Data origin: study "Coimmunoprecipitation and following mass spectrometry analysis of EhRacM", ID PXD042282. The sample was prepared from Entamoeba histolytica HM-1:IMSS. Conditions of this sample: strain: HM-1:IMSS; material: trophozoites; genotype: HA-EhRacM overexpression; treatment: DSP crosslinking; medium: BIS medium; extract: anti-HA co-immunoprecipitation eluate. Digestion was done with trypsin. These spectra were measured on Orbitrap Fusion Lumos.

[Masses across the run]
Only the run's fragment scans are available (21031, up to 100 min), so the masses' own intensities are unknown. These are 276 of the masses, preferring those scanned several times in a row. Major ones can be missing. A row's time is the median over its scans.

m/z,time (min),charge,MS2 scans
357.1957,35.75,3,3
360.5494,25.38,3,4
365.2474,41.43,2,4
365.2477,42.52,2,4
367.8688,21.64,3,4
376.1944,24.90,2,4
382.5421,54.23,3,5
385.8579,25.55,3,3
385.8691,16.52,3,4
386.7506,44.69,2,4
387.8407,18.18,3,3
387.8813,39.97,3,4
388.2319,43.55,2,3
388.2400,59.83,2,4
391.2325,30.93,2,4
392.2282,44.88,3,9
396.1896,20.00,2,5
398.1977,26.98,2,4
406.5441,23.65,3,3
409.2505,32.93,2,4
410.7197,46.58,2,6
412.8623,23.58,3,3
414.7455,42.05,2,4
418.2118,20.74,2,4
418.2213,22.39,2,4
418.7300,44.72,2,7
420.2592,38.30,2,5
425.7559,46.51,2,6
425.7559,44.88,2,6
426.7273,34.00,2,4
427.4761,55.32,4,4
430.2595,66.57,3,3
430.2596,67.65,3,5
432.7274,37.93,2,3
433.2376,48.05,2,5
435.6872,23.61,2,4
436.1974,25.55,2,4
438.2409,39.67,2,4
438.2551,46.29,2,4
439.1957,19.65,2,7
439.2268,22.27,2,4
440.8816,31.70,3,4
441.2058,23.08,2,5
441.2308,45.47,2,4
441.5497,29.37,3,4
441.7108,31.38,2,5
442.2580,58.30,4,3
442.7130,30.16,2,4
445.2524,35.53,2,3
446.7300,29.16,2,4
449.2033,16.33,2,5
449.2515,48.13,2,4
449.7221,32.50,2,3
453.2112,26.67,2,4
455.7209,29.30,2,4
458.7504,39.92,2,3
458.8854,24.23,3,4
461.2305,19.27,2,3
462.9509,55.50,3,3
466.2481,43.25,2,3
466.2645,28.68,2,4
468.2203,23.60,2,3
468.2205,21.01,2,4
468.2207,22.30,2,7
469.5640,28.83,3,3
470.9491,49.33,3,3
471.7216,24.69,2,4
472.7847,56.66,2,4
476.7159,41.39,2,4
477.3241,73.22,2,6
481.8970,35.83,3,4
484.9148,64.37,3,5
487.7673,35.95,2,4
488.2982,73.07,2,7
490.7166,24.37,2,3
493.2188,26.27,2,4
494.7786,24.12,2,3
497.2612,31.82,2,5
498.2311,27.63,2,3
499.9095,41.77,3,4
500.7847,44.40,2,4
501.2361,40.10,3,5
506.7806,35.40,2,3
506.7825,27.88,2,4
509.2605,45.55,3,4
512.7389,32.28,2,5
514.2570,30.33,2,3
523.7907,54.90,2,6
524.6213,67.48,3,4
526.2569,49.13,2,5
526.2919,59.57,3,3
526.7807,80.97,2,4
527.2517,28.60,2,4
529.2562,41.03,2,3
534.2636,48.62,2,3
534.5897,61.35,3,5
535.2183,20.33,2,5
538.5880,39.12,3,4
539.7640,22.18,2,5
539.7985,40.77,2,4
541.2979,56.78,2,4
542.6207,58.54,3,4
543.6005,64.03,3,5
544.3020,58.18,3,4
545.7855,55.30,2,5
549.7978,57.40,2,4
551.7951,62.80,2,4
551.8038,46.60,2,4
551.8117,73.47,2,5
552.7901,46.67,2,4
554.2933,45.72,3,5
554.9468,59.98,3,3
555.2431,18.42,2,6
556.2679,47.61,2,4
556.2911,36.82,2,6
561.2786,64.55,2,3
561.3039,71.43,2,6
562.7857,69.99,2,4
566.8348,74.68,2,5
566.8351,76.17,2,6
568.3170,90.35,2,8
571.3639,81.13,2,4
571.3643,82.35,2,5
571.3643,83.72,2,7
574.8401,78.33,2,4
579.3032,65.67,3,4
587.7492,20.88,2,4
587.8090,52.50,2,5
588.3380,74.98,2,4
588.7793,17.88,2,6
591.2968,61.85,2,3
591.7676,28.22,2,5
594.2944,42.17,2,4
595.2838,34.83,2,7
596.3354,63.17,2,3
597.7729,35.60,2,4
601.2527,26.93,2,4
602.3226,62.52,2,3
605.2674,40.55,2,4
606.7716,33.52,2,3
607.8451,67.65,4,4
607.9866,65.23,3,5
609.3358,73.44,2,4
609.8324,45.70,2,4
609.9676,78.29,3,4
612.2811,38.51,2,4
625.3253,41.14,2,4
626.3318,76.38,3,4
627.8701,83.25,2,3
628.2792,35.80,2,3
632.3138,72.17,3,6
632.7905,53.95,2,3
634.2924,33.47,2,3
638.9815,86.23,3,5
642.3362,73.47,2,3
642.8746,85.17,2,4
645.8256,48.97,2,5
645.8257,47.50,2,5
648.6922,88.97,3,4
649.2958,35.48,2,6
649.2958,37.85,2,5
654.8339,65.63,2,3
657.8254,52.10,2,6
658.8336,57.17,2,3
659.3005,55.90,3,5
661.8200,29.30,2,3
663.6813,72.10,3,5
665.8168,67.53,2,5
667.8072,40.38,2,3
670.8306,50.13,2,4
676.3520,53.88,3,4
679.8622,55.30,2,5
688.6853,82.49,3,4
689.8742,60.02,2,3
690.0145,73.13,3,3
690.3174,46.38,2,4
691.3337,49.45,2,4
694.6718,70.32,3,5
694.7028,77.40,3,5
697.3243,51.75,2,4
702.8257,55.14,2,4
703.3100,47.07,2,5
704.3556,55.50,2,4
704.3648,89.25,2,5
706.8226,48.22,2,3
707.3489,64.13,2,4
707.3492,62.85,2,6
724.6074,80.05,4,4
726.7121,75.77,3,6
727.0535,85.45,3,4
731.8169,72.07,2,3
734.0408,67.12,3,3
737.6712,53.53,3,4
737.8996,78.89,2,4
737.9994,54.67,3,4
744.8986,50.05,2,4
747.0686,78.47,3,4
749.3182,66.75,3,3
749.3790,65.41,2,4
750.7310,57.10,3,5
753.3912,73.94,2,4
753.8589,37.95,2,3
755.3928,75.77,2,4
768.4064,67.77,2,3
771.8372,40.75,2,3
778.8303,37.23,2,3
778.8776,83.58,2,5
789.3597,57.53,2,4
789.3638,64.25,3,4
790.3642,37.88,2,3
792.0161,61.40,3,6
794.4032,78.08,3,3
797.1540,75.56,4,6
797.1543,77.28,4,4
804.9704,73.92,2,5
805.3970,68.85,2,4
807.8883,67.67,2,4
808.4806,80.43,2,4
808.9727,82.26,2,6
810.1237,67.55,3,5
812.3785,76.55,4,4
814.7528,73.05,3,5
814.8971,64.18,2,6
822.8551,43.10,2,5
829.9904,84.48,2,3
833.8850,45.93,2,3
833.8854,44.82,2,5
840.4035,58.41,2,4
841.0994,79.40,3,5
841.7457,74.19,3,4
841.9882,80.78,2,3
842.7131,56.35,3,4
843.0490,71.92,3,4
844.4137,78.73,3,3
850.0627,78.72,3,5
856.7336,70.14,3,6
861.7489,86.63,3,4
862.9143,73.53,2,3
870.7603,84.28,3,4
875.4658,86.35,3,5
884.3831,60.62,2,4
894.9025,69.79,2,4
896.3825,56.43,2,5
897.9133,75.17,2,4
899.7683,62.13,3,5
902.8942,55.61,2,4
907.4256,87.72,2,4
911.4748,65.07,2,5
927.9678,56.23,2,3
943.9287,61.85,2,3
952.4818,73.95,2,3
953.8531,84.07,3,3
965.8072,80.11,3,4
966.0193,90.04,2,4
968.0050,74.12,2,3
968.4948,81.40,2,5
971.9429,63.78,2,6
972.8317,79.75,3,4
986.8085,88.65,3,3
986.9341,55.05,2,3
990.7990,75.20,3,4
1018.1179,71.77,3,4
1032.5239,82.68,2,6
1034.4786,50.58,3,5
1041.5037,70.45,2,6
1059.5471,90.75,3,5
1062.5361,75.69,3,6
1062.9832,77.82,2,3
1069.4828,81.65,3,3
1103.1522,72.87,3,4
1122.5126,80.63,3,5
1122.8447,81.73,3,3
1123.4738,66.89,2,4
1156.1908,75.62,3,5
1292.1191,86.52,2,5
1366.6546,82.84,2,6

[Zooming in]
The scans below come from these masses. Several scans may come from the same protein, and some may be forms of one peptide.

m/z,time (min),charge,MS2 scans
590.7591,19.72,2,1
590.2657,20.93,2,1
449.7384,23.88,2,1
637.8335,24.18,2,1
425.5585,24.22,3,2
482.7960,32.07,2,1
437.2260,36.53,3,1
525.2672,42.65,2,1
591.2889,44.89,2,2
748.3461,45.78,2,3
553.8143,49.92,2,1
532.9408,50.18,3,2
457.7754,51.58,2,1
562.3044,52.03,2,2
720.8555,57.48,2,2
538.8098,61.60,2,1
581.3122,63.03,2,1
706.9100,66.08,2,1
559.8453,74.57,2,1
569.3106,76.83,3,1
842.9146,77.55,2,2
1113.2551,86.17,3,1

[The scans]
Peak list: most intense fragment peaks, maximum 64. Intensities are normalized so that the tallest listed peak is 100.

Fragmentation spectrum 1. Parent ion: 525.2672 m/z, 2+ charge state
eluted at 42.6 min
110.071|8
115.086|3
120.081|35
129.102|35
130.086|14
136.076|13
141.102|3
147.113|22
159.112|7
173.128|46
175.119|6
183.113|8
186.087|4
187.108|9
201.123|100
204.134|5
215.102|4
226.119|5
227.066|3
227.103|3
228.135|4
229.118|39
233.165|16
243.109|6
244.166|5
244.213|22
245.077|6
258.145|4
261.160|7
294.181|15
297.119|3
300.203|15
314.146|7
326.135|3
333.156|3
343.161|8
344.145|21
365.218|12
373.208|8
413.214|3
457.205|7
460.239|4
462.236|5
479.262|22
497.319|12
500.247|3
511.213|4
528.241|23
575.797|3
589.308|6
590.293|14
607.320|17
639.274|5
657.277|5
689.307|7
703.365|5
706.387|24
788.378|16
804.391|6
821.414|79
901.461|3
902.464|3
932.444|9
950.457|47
Putative peptide: VEDVQNAFK (prob. 99%)
Peak labels: Imm-F 120.081; y1-H2O 129.102; y1-NH3 130.086; y1 147.113; int. NA 186.087; int. DV-CO 187.108; a2 201.123; int. DV 215.102; int. ED-H2O 227.066; int. VQ 228.135; b2 229.118; int. QN 243.109; int. ED 245.077; y2 294.181; int. QNA 314.146; b3-H2O 326.135; int. NAF 333.156; int. DVQ 343.161; b3 344.145; y3 365.218; int. VQNA 413.214; int. DVQN 457.205; y4-NH3 462.236; y4 479.262; y5-NH3 590.293; y5 607.320; y6 706.387; y7-NH3 804.391; y7 821.414; y8-H2O 932.444; y8 950.457

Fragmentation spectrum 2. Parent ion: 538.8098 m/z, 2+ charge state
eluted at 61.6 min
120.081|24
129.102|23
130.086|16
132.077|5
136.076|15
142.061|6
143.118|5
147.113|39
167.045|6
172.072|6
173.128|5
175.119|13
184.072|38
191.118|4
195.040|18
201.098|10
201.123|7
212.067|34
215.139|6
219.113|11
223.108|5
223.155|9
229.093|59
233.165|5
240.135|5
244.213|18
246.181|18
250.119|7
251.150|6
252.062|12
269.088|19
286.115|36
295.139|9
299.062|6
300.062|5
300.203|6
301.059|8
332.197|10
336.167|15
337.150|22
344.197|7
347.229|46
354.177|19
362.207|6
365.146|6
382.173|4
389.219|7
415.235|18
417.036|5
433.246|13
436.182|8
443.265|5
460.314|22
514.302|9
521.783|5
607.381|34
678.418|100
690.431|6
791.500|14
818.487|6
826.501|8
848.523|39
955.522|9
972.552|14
Putative peptide: NNGIAFITVK (prob. 99%)
Peak labels: Imm-F 120.081; y1-H2O 129.102; y1-NH3 130.086; y1 147.113; int. NG 172.072; int. TV-CO 173.128; int. AF-CO 191.118; a2 201.098; int. TV 201.123; b2-NH3 212.067; int. IT 215.139; int. AF 219.113; b2 229.093; y2 246.181; b3-NH3 269.088; b3 286.115; int. IAF 332.197; int. FIT-H2O 344.197; y3 347.229; int. FIT 362.207; b4-NH3 382.173; int. GIAF 389.219; int. AFIT 433.246; y4 460.314; y5 607.381; y6 678.418; y7 791.500; y8 848.523

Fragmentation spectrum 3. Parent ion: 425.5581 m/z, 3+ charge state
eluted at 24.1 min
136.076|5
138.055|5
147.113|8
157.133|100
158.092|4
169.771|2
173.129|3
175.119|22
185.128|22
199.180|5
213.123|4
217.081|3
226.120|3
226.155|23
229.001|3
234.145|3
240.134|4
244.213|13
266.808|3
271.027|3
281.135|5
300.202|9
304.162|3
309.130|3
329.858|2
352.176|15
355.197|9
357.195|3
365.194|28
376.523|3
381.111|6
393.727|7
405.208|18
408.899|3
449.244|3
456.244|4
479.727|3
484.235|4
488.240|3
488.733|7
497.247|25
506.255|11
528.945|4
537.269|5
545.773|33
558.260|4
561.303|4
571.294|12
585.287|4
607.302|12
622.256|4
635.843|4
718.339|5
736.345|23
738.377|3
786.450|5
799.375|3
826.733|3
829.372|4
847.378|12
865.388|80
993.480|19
Putative peptide: ALPKEETTTER (prob. 99%)
Peak labels: a2 157.133; y1-NH3 158.092; y1 175.119; b2 185.128; int. PK 226.155; y2 304.162; int. PKE 355.197; y3 405.208; y4-H2O 488.240; y8-NH3++ 488.733; y8++ 497.247; y4 506.255; y9++ 545.773; int. PKEET 585.287; y5 607.302; y6-H2O 718.339; y6 736.345; y7-H2O 847.378; y7 865.388; y8 993.480

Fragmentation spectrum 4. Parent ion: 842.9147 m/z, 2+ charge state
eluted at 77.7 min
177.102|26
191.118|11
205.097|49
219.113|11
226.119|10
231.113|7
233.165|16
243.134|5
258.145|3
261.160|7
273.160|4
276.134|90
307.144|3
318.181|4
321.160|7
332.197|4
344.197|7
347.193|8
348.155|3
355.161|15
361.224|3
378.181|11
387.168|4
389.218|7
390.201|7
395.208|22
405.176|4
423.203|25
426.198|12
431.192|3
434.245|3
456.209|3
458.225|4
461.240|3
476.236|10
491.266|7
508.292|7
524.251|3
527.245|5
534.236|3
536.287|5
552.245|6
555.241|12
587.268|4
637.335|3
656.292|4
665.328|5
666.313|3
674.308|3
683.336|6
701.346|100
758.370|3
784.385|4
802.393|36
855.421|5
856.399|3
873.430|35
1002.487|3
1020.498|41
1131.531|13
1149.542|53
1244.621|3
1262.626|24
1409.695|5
Putative peptide: GFAFIEFATPQEAEK (prob. 99%)
Peak labels: a2 177.102; int. FA-CO 191.118; b2 205.097; int. FA 219.113; int. PQ 226.119; int. FI-CO 233.165; int. IE 243.134; y2-H2O 258.145; int. FI 261.160; b3 276.134; int. AFI 332.197; y3 347.193; int. EFA 348.155; int. PQE 355.161; int. FIE 390.201; a4 395.208; b4 423.203; int. PQEA 426.198; int. TPQE 456.209; y4-H2O 458.225; int. AFIE 461.240; y4 476.236; a5 508.292; b5 536.287; int. PQEAE 555.241; y5-NH3 587.268; a6 637.335; b6 665.328; y6-H2O 683.336; y6 701.346; y7-H2O 784.385; y7 802.393; y8-H2O 855.421; y8-NH3 856.399; y8 873.430; y9-H2O 1002.487; y9 1020.498; y10-H2O 1131.531; y10 1149.542; y11-H2O 1244.621; y11 1262.626

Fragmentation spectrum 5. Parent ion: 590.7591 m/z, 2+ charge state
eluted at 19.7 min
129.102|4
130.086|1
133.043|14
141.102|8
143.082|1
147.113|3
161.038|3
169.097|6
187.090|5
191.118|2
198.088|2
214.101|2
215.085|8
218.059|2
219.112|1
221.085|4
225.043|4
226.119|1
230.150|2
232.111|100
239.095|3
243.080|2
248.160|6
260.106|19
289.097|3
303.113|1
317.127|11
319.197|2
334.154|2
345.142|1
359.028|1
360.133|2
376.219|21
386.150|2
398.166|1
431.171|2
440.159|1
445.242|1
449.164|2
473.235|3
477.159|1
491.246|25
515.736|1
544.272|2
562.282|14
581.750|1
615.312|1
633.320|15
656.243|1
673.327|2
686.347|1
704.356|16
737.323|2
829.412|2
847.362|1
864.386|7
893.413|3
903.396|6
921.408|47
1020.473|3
Putative peptide: C(cam)VGC(cam)AAAN(deam)GATK (prob. 99%)
Peak labels: y1-H2O 129.102; y1-NH3 130.086; a1 133.043; int. AA 143.082; y1 147.113; int. GC(cam) 218.059; y2-H2O 230.150; a2 232.111; y2 248.160; b2 260.106; int. GC(cam)A 289.097; int. C(cam)AA 303.113; b3 317.127; y3 319.197; int. N(deam)GAT 345.142; int. GC(cam)AA 360.133; y4 376.219; a4 449.164; y5-H2O 473.235; b4 477.159; y5 491.246; y6-H2O 544.272; y6 562.282; precursor-H2O++ 581.750; y7-H2O 615.312; y7 633.320; y8-H2O 686.347; y8 704.356; y9-NH3 847.362; y9 864.386; y10-H2O 903.396; y10 921.408; y11 1020.473

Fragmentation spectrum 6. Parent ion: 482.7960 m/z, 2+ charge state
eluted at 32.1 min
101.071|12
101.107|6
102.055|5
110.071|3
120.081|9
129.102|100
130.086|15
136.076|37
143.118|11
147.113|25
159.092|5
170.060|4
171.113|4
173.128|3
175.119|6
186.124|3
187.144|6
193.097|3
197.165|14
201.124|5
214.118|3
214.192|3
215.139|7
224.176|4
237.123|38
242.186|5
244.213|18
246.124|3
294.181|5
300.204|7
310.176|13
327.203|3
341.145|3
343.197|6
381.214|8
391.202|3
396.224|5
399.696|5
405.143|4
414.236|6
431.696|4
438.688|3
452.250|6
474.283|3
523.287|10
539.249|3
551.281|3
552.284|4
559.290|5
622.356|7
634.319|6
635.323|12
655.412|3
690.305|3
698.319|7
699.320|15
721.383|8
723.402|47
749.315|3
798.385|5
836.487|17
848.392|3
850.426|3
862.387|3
Putative peptide: KITVAAAYK (prob. 99%)
Peak labels: a1 101.107; y1-H2O 129.102; y1-NH3 130.086; Imm-Y 136.076; y1 147.113; int. AAA 214.118; a2 214.192; b2-H2O 224.176; b2 242.186; y2 310.176; int. TVAA 343.197; y3 381.214; y4 452.250; precursor-NH3++ 474.283; y5 523.287; y6 622.356; b7 655.412; y7 723.402; y8 836.487

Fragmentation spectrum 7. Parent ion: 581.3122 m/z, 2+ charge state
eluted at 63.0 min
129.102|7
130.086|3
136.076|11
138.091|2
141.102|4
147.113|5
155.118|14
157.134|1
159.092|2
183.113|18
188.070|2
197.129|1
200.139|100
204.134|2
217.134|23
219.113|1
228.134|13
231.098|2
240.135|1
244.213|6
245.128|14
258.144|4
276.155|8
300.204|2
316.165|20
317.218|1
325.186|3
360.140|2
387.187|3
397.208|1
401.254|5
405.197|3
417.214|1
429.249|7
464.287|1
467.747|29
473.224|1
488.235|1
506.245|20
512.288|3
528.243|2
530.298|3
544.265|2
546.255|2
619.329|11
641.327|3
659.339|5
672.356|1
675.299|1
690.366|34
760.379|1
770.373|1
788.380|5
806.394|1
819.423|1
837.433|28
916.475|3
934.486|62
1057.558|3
Putative peptide: NLPFAITEEK (prob. 99%)
Peak labels: y1-H2O 129.102; y1-NH3 130.086; y1 147.113; a2 200.139; int. PF-CO 217.134; int. FA 219.113; b2 228.134; int. TE 231.098; int. PF 245.128; y2-H2O 258.144; y2 276.155; int. PFA 316.165; b3 325.186; int. TEE 360.140; y3-H2O 387.187; y3 405.197; int. LPFA 429.249; y8++ 467.747; int. ITEE 473.224; y4-H2O 488.235; y4 506.245; int. PFAIT 530.298; y5 619.329; int. PFAITE 659.339; y6-H2O 672.356; y6 690.366; y7-H2O 819.423; y7 837.433; y8-H2O 916.475; y8 934.486

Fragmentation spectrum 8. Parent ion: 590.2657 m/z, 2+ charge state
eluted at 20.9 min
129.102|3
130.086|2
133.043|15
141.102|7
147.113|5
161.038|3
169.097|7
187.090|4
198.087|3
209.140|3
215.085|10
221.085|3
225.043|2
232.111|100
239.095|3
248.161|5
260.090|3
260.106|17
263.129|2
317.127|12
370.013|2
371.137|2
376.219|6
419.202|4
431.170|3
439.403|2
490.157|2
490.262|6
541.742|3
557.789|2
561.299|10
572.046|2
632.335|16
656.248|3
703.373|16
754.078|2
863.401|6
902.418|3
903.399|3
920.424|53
Compared with scan 5, this peptide measures about 0.99 Da lighter. The peaks in common include scan 5's b2, b3, y1, y2 and y4. Moved by the same mass: scan 5's y5 to 490.262, y6 to 561.299, y7 to 632.335, y8 to 703.373, y9 to 863.401.
Putative peptide: C(cam)VGC(cam)AAANGATK (prob. 99%)
Peak labels: y1-H2O 129.102; y1-NH3 130.086; a1 133.043; y1 147.113; a2 232.111; y2 248.161; b2 260.106; b3 317.127; y4 376.219; y5 490.262; y6 561.299; y7 632.335; y8 703.373; y9 863.401; y10-H2O 902.418; y10-NH3 903.399; y10 920.424

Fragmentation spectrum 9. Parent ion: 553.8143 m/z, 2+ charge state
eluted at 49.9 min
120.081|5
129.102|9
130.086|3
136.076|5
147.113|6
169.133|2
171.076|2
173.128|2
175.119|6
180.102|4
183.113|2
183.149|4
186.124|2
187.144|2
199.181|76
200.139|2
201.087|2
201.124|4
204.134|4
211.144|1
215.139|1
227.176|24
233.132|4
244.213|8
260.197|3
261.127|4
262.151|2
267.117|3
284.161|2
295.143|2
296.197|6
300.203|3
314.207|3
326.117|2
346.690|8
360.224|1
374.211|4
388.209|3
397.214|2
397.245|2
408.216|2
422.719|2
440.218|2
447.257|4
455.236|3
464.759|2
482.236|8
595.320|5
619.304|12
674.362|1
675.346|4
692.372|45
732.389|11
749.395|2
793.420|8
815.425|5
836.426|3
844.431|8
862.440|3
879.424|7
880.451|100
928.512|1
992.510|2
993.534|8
Putative peptide: IISTPIGYSR (prob. 99%)
Peak labels: Imm-Y 136.076; int. IS-CO 173.128; y1 175.119; int. IS-H2O 183.113; int. PI-CO 183.149; a2 199.181; int. IS 201.124; int. PI 211.144; b2 227.176; y2 262.151; b3-H2O 296.197; b3 314.207; y6++ 346.690; y7-H2O++ 388.209; y7++ 397.214; b4-H2O 397.245; y4 482.236; y5 595.320; y6-H2O 674.362; y6-NH3 675.346; y6 692.372; y7 793.420; y8-H2O 862.440; y8 880.451; y9 993.534
Looks chimeric with: ILM(ox)IGDSGVGK (2+, m/z 553.30): y1 147.113; y2 204.134; y4 360.224; b3 374.211; y5 447.257; y7 619.304; y8 732.389; y9 879.424; y10 992.510

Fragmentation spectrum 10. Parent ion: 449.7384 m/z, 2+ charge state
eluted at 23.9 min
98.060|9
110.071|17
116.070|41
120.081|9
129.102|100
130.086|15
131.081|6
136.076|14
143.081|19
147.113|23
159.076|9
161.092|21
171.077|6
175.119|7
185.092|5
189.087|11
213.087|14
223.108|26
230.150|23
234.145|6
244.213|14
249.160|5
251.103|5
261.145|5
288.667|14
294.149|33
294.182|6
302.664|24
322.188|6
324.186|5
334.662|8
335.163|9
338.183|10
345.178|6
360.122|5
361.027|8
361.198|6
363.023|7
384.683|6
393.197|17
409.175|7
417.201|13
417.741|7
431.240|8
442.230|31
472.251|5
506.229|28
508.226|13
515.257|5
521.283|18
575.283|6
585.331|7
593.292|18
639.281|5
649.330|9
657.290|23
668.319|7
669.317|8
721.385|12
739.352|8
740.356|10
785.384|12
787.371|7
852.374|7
Putative peptide: LKEM(ox)FSK (prob. 90%)
Peak labels: Imm-F 120.081; y1-H2O 129.102; y1-NH3 130.086; y1 147.113; y2 234.145; y6-CH4SO++ 361.198; y6-NH3++ 384.683; y6++ 393.197; precursor-CH4SO++ 417.741; y5-CH4SO 593.292; y5-H2O 639.281; y5 657.290; y6-CH4SO 721.385; y6 785.384
Looks chimeric with: IAHAQM(ox)AVPDM(ox)K (3+, m/z 448.55): y2 294.149; b3 322.188; y3 409.175; y4 506.229; b5 521.283; b6 668.319; b7 739.352

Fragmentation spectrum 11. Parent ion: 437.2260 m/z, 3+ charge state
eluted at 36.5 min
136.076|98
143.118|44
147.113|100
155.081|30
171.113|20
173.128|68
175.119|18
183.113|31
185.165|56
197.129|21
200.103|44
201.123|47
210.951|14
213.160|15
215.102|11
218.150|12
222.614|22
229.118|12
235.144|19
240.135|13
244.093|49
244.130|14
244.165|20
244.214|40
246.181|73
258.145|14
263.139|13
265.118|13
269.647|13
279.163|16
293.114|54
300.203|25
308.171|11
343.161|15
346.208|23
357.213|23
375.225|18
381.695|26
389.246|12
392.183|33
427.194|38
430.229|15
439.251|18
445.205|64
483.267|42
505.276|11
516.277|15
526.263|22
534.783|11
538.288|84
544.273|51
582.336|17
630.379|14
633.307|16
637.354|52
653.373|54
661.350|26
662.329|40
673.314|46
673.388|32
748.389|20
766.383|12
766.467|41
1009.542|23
Putative peptide: KDGGSVEVYEVK (prob. 99%)
Peak labels: Imm-Y 136.076; y1 147.113; b2 244.130; y2 246.181; y4++ 269.647; y3-H2O 357.213; y3 375.225; int. EVY 392.183; b5-H2O 427.194; b5 445.205; a6 516.277; b6-H2O 526.263; y4 538.288; b6 544.273; y5 637.354; b7 673.314; y6-H2O 748.389
Looks chimeric with: AGAVDQLAVHAQK (3+, m/z 436.57): b3 200.103; y3 346.208; y4 483.267; y5 582.336; y6 653.373; y9 1009.542

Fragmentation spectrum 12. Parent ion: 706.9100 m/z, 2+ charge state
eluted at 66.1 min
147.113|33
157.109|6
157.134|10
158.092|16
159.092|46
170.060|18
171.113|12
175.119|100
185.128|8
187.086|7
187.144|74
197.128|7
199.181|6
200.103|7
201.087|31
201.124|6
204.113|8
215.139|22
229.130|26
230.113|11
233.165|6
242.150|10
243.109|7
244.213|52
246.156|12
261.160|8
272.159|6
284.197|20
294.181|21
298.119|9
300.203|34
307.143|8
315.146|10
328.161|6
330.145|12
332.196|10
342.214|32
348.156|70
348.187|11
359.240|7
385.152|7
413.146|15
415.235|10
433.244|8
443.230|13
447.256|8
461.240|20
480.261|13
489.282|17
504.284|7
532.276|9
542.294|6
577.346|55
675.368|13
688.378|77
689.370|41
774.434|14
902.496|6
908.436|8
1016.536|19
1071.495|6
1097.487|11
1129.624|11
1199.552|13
Putative peptide: GLILNQVDIVNSK (prob. 90%)
Peak labels: y1 147.113; b2 171.113; b3 284.197; y3 348.187; y4 447.256; y6 675.368; y7 774.434; y8 902.496; y9 1016.536; y10 1129.624

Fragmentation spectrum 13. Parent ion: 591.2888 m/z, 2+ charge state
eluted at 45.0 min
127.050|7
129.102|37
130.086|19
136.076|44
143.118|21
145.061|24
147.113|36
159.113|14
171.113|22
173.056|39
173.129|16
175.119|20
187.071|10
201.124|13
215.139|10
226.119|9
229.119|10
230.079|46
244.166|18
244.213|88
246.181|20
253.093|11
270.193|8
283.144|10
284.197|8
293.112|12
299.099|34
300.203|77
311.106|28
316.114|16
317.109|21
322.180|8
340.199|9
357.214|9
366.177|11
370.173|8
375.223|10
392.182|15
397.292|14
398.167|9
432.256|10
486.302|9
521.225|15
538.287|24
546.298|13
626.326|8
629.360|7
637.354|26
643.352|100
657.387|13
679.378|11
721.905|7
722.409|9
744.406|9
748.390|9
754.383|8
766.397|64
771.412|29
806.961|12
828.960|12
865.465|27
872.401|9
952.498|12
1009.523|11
Compared with scan 11, this peptide measures about 128.09 Da lighter. Recurring here: scan 11's y1, y2, y3, y4 and y5. Shifted by that mass: scan 11's b5 to 317.109 (b4 here).
Putative peptide: DGGSVEVYEVK (prob. 99%)
Peak labels: y1-H2O 129.102; y1-NH3 130.086; Imm-Y 136.076; a2 145.061; y1 147.113; b2 173.056; b3 230.079; y2 246.181; b4-H2O 299.099; b4 317.109; y3-H2O 357.214; y3 375.223; int. EVY 392.182; b5-H2O 398.167; int. EVYE 521.225; y4 538.287; y5 637.354; y6-H2O 748.390; y6 766.397; y7 865.465; y8 952.498; y9 1009.523

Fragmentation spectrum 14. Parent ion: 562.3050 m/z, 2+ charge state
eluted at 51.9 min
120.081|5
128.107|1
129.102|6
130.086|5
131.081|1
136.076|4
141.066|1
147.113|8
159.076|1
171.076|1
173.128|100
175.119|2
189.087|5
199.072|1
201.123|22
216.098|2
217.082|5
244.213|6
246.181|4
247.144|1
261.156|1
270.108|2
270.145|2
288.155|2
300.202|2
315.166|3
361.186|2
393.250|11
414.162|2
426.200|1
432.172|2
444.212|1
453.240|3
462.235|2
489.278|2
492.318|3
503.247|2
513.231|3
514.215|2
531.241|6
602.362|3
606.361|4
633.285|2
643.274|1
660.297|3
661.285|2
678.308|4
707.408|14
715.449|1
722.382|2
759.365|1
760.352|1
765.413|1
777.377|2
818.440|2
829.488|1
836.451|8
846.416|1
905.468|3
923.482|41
Putative peptide: SLSETNVFVK (prob. 99%)
Peak labels: Imm-F 120.081; y1-H2O 129.102; y1-NH3 130.086; y1 147.113; a2 173.128; int. SE-CO 189.087; int. SE-H2O 199.072; b2 201.123; int. TN 216.098; int. SE 217.082; y2 246.181; int. VF 247.144; b3-H2O 270.145; b3 288.155; int. TNV 315.166; int. NVF 361.186; y3 393.250; int. SETN 432.172; int. ETNV 444.212; y8-H2O++ 453.240; int. TNVF 462.235; y4 492.318; y5 606.361; y6 707.408; y7-H2O 818.440; y7 836.451; y8-H2O 905.468; y8 923.482

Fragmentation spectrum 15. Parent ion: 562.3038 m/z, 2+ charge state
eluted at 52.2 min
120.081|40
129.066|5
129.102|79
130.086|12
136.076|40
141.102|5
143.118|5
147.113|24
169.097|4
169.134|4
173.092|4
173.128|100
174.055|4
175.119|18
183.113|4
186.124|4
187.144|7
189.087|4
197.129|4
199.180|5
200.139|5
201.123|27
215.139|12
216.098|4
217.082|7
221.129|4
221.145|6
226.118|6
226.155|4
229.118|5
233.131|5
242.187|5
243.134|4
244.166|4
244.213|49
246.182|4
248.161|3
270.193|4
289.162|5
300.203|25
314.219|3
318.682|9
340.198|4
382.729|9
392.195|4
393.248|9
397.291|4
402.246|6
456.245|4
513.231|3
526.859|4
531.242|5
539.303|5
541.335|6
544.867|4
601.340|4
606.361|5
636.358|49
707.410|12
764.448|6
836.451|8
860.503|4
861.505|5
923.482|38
Same precursor as scan 14 and at about the same time. The peaks in common include that scan's b2, y1, y2, y3, y5, y6, y7 and y8.
Putative peptide: SLSETNVFVK (prob. 99%)
Peak labels: Imm-F 120.081; y1-H2O 129.102; y1-NH3 130.086; y1 147.113; a2 173.128; b2-H2O 183.113; b2 201.123; y2 246.182; y3 393.248; y5 606.361; y6 707.410; y7 836.451; y8 923.482

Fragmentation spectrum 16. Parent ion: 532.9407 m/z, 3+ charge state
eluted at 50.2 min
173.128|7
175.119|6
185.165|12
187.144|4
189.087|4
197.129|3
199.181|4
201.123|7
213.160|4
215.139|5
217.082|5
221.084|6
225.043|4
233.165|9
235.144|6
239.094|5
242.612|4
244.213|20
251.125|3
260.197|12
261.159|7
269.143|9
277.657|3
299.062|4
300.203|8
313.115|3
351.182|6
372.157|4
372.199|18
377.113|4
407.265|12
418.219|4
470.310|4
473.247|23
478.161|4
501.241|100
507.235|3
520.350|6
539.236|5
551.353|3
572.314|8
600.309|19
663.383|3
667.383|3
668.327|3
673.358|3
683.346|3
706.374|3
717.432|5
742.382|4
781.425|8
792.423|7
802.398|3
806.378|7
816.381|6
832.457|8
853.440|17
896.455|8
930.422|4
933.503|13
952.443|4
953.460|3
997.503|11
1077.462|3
Putative peptide: RTNEVTDNM(ox)LFIK (prob. 99%)
Peak labels: int. VT-CO 173.128; int. TD-CO 189.087; int. VT 201.123; int. TD 217.082; int. LF-CO 233.165; b4-NH3++ 242.612; b4++ 251.125; y2 260.197; int. LF 261.159; b6++ 351.182; b3 372.199; int. DNM(ox) 377.113; y3 407.265; a4 473.247; int. TDNM(ox) 478.161; b4 501.241; y4 520.350; b9++ 539.236; a5 572.314; b5 600.309; y5 667.383; b6-H2O 683.346; y6-CH4SO 717.432; y6 781.425; b7 816.381; y7-CH4SO 832.457; y7 896.455; b8 930.422; y8-CH4SO 933.503; y8 997.503; b9 1077.462

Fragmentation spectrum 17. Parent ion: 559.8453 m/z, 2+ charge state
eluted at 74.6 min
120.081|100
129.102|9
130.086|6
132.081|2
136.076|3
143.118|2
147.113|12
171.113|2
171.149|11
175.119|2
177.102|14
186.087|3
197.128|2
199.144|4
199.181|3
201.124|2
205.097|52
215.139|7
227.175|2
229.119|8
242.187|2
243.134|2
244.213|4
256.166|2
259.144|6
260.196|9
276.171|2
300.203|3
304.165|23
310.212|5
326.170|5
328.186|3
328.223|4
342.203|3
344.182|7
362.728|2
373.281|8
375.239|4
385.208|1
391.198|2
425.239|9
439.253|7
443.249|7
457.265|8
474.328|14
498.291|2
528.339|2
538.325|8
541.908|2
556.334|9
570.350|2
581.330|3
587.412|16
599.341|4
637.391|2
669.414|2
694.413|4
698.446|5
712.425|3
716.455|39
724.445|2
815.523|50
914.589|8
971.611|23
Putative peptide: FGVVEITLIK (prob. 99%)
Peak labels: Imm-F 120.081; y1-H2O 129.102; y1-NH3 130.086; y1 147.113; int. VV-CO 171.149; a2 177.102; int. IT-H2O 197.128; int. VV 199.144; int. LI-CO 199.181; int. VE-CO 201.124; b2 205.097; int. IT 215.139; int. LI 227.175; int. VE 229.119; y2-H2O 242.187; int. EI 243.134; int. GVV 256.166; y2 260.196; a3 276.171; b3 304.165; int. ITL-H2O 310.212; int. EIT-H2O 326.170; int. VVE 328.186; int. ITL 328.223; int. VEI 342.203; int. EIT 344.182; y3 373.281; int. GVVE 385.208; int. VEIT 443.249; int. EITL 457.265; y4 474.328; y5 587.412; y6-H2O 698.446; y6 716.455; y7 815.523; y8 914.589; y9 971.611

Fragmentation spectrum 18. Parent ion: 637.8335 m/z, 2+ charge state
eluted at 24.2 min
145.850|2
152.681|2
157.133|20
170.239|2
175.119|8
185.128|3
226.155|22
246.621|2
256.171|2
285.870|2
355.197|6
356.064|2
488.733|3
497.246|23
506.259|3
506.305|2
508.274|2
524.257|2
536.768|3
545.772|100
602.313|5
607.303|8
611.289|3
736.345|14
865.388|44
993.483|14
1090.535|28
Same neutral mass as scan 3, at another charge and at about the same time. Recurring here: scan 3's y1, y4, y5, y6, y7, y8, y8++ and y9++.
Putative peptide: ALPKEETTTER (prob. 99%)
Peak labels: a2 157.133; y1 175.119; b2 185.128; int. PK 226.155; int. PKE 355.197; y8-NH3++ 488.733; y8++ 497.246; y4 506.259; y9-H2O++ 536.768; y9++ 545.772; y10++ 602.313; y5 607.303; y6 736.345; y7 865.388; y8 993.483; y9 1090.535

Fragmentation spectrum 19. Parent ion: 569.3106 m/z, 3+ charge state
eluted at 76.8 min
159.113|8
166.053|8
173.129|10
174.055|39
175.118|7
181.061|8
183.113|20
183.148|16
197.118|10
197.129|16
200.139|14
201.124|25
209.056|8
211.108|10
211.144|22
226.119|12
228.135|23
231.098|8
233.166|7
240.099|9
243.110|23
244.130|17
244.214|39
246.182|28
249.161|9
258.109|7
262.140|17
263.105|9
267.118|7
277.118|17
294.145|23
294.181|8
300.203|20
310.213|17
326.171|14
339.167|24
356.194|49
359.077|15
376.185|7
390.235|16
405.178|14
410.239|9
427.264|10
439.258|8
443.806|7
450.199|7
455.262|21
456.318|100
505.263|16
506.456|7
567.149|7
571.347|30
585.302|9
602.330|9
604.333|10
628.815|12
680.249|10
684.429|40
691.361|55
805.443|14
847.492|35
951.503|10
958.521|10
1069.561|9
Putative peptide: LNQVFEQYIDPIVK (prob. 99%)
Peak labels: a2 200.139; b2-NH3 211.108; b2 228.135; y2 246.182; int. PIV 310.213; int. IDP 326.171; b3-NH3 339.167; b3 356.194; int. VFE 376.185; int. FEQ 405.178; a4 427.264; int. IDPI 439.258; b4 455.262; y4 456.318; y5 571.347; b5-NH3 585.302; b5 602.330; y6 684.429; y7 847.492; y8-NH3 958.521

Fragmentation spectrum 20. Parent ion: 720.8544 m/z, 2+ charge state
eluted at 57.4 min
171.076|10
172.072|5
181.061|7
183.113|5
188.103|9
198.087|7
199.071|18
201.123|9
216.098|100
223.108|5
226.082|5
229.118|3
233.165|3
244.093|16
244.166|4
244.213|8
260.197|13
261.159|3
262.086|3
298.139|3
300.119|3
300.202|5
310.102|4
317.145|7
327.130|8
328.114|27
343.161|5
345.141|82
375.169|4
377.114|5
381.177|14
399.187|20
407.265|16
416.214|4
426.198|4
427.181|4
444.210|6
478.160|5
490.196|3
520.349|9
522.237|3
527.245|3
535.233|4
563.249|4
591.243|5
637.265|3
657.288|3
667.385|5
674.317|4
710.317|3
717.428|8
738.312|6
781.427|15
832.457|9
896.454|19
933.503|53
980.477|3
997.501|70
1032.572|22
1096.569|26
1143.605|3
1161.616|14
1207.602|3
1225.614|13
Against scan 16, this peptide measures about 156.11 Da lighter. The peaks in common include that scan's y2, y3, y4, y5, y6, y7 and y8. Shifted by that mass: scan 16's b3 to 216.098 (b2 here), b4 to 345.141 (b3 here), b5 to 444.210 (b4 here).
Putative peptide: TNEVTDNM(ox)LFIK (prob. 99%)
Peak labels: int. VT-H2O 183.113; a2 188.103; b2-H2O 198.087; b2-NH3 199.071; int. VT 201.123; b2 216.098; int. NE-H2O 226.082; int. EV 229.118; int. LF-CO 233.165; int. NE 244.093; y2 260.197; int. LF 261.159; int. NM(ox) 262.086; a3 317.145; b3-H2O 327.130; b3-NH3 328.114; int. NEV 343.161; b3 345.141; int. NM(ox)L 375.169; int. DNM(ox) 377.114; y3 407.265; a4 416.214; b4-H2O 426.198; b4-NH3 427.181; b4 444.210; int. TDNM(ox) 478.160; int. DNM(ox)L 490.196; y4 520.349; int. NM(ox)LF 522.237; b5-H2O 527.245; y5 667.385; y6-CH4SO 717.428; y6 781.427; y7-CH4SO 832.457; y7 896.454; y8-CH4SO 933.503; y8-NH3 980.477; y8 997.501; y9-CH4SO 1032.572; y9 1096.569; y10-CH4SO 1161.616; y10-H2O 1207.602; y10 1225.614

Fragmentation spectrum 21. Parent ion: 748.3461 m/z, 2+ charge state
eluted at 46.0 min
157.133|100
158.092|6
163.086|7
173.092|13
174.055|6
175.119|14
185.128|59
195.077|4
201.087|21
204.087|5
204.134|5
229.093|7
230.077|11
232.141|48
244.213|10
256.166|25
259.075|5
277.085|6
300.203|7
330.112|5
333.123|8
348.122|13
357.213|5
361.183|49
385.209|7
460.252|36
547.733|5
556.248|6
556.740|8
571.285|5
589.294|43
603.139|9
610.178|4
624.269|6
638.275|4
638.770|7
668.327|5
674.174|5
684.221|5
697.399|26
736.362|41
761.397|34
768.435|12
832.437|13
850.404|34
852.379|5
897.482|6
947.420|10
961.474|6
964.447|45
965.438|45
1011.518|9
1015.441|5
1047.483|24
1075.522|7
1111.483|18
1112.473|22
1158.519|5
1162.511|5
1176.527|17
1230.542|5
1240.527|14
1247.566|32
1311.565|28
Putative peptide: AIAEM(ox)NNFEVEGR (prob. 99%)
Peak labels: a2 157.133; y1-NH3 158.092; int. AE-CO 173.092; y1 175.119; b2 185.128; int. AE 201.087; int. NN 229.093; y2 232.141; b3 256.166; int. EM(ox)-H2O 259.075; int. EM(ox) 277.085; int. AEM(ox)-H2O 330.112; int. AEM(ox) 348.122; a4 357.213; y3 361.183; b4 385.209; y4 460.252; y9-NH3++ 547.733; y9++ 556.248; y5-H2O 571.285; y5 589.294; y6 736.362; y7 850.404; y8-NH3 947.420; y8 964.447; y9-CH4SO 1047.483; y9 1111.483; y10-CH4SO 1176.527; y10 1240.527; y11-CH4SO 1247.566; y11 1311.565

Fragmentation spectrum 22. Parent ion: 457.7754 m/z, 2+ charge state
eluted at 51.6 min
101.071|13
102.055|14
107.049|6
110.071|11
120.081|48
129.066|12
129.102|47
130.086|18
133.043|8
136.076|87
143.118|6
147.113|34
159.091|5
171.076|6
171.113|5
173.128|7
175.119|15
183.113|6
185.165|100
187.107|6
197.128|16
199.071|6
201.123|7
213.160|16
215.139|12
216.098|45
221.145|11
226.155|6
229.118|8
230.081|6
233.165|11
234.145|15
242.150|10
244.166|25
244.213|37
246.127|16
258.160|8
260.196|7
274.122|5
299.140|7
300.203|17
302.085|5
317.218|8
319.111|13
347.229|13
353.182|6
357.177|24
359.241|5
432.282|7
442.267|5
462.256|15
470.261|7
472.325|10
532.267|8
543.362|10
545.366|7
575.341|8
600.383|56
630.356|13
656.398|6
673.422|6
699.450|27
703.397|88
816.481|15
Putative peptide: TNVGALLAR (prob. 99%)
Peak labels: y1 175.119; b2-NH3 199.071; b2 216.098; y3 359.241; y4 472.325; y5 543.362; y6 600.383; y7 699.450

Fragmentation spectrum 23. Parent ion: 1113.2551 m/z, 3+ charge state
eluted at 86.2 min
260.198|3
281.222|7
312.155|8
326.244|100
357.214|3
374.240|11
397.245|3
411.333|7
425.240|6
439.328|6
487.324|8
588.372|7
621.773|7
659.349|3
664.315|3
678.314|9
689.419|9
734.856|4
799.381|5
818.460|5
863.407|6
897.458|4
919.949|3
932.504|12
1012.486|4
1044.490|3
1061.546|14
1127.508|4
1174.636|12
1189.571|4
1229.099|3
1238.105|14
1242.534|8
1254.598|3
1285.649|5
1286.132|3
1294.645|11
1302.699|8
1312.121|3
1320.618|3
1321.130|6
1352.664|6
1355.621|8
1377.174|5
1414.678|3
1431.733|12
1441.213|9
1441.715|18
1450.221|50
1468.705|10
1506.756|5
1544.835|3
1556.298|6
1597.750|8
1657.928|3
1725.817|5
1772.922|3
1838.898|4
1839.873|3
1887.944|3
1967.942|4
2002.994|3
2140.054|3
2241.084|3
Putative peptide: IIVIPVDLPHTHDDDLIEQLENETTLNIK (prob. 99%)
Peak labels: y2 260.198; int. PVD 312.155; b3 326.244; y3-NH3 357.214; y3 374.240; a4 411.333; int. IPVD 425.240; b4 439.328; y4 487.324; y5 588.372; int. PVDLPH 659.349; y6 689.419; y7 818.460; y8 932.504; y9 1061.546; y10 1174.636; y20++ 1189.571; y21-H2O++ 1229.099; y21++ 1238.105; y11-NH3 1285.649; y22-NH3++ 1286.132; y22++ 1294.645; y11 1302.699; y12 1431.733; y25-H2O++ 1441.213; y25-NH3++ 1441.715; y25++ 1450.221; y26++ 1506.756; y13 1544.835; y27++ 1556.298; y15 1772.922; y16 1887.944; y17 2002.994; y18 2140.054; y19 2241.084

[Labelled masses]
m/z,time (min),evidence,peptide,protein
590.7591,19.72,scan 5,C(cam)VGC(cam)AAAN(deam)GATK,Nitrogen fixation protein NifU (A0A8U0WQ51)
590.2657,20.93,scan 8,C(cam)VGC(cam)AAANGATK,Nitrogen fixation protein NifU (A0A8U0WQ51)
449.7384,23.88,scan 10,LKEM(ox)FSK,Enhancer binding protein-1 (C4M5C4)
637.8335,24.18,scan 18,ALPKEETTTER,Enhancer binding protein-1 (C4M5C4)
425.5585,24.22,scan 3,ALPKEETTTER,Enhancer binding protein-1 (C4M5C4)
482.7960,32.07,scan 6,KITVAAAYK,Enhancer binding protein-1 (C4M5C4)
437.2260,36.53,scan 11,KDGGSVEVYEVK,Nitrogen fixation protein NifU (A0A8U0WQ51)
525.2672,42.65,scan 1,VEDVQNAFK,Enhancer binding protein-1 (C4M5C4)
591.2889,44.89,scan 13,DGGSVEVYEVK,Nitrogen fixation protein NifU (A0A8U0WQ51)
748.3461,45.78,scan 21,AIAEM(ox)NNFEVEGR,Enhancer binding protein-1 (C4M5C4)
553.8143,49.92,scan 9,IISTPIGYSR,Enhancer binding protein-1 (C4M5C4)
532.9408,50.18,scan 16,RTNEVTDNM(ox)LFIK,Enhancer binding protein-1 (C4M5C4)
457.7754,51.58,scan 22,TNVGALLAR,"Sodium/sulfate symporter, putative (C4M8D1)"
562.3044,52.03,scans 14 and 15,SLSETNVFVK,Enhancer binding protein-1 (C4M5C4)
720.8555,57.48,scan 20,TNEVTDNM(ox)LFIK,Enhancer binding protein-1 (C4M5C4)
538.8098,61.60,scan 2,NNGIAFITVK,Enhancer binding protein-1 (C4M5C4)
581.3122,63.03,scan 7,NLPFAITEEK,Enhancer binding protein-1 (C4M5C4)
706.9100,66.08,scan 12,GLILNQVDIVNSK,"Sodium/sulfate symporter, putative (C4M8D1)"
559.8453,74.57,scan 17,FGVVEITLIK,Enhancer binding protein-1 (C4M5C4)
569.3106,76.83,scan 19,LNQVFEQYIDPIVK,Nitrogen fixation protein NifU (A0A8U0WQ51)
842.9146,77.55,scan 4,GFAFIEFATPQEAEK,Enhancer binding protein-1 (C4M5C4)
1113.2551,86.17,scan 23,IIVIPVDLPHTHDDDLIEQLENETTLNIK,Nitrogen fixation protein NifU (A0A8U0WQ51)

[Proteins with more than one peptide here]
- Scans 1, 2, 3, 4, 6, 7, 9, 10, 14, 15, 16, 17, 18, 20 and 21: 13 peptides of Enhancer binding protein-1 (EHI_121780, C4M5C4). These scans cover residues 15-23, 32-56, 75-85, 106-145, 156-165, 173-194 and 210-219 of its 306 residues.
- Scans 5, 8, 11, 13, 19 and 23: 5 peptides of Nitrogen fixation protein NifU (EHI_049620, A0A8U0WQ51). These scans cover residues 249-274, 291-302 and 317-345 of its 348 residues.
- Scans 12 and 22: 2 peptides of Sodium/sulfate symporter, putative (EHI_185600, C4M8D1). These scans cover residues 214-226 and 552-560 of its 691 residues.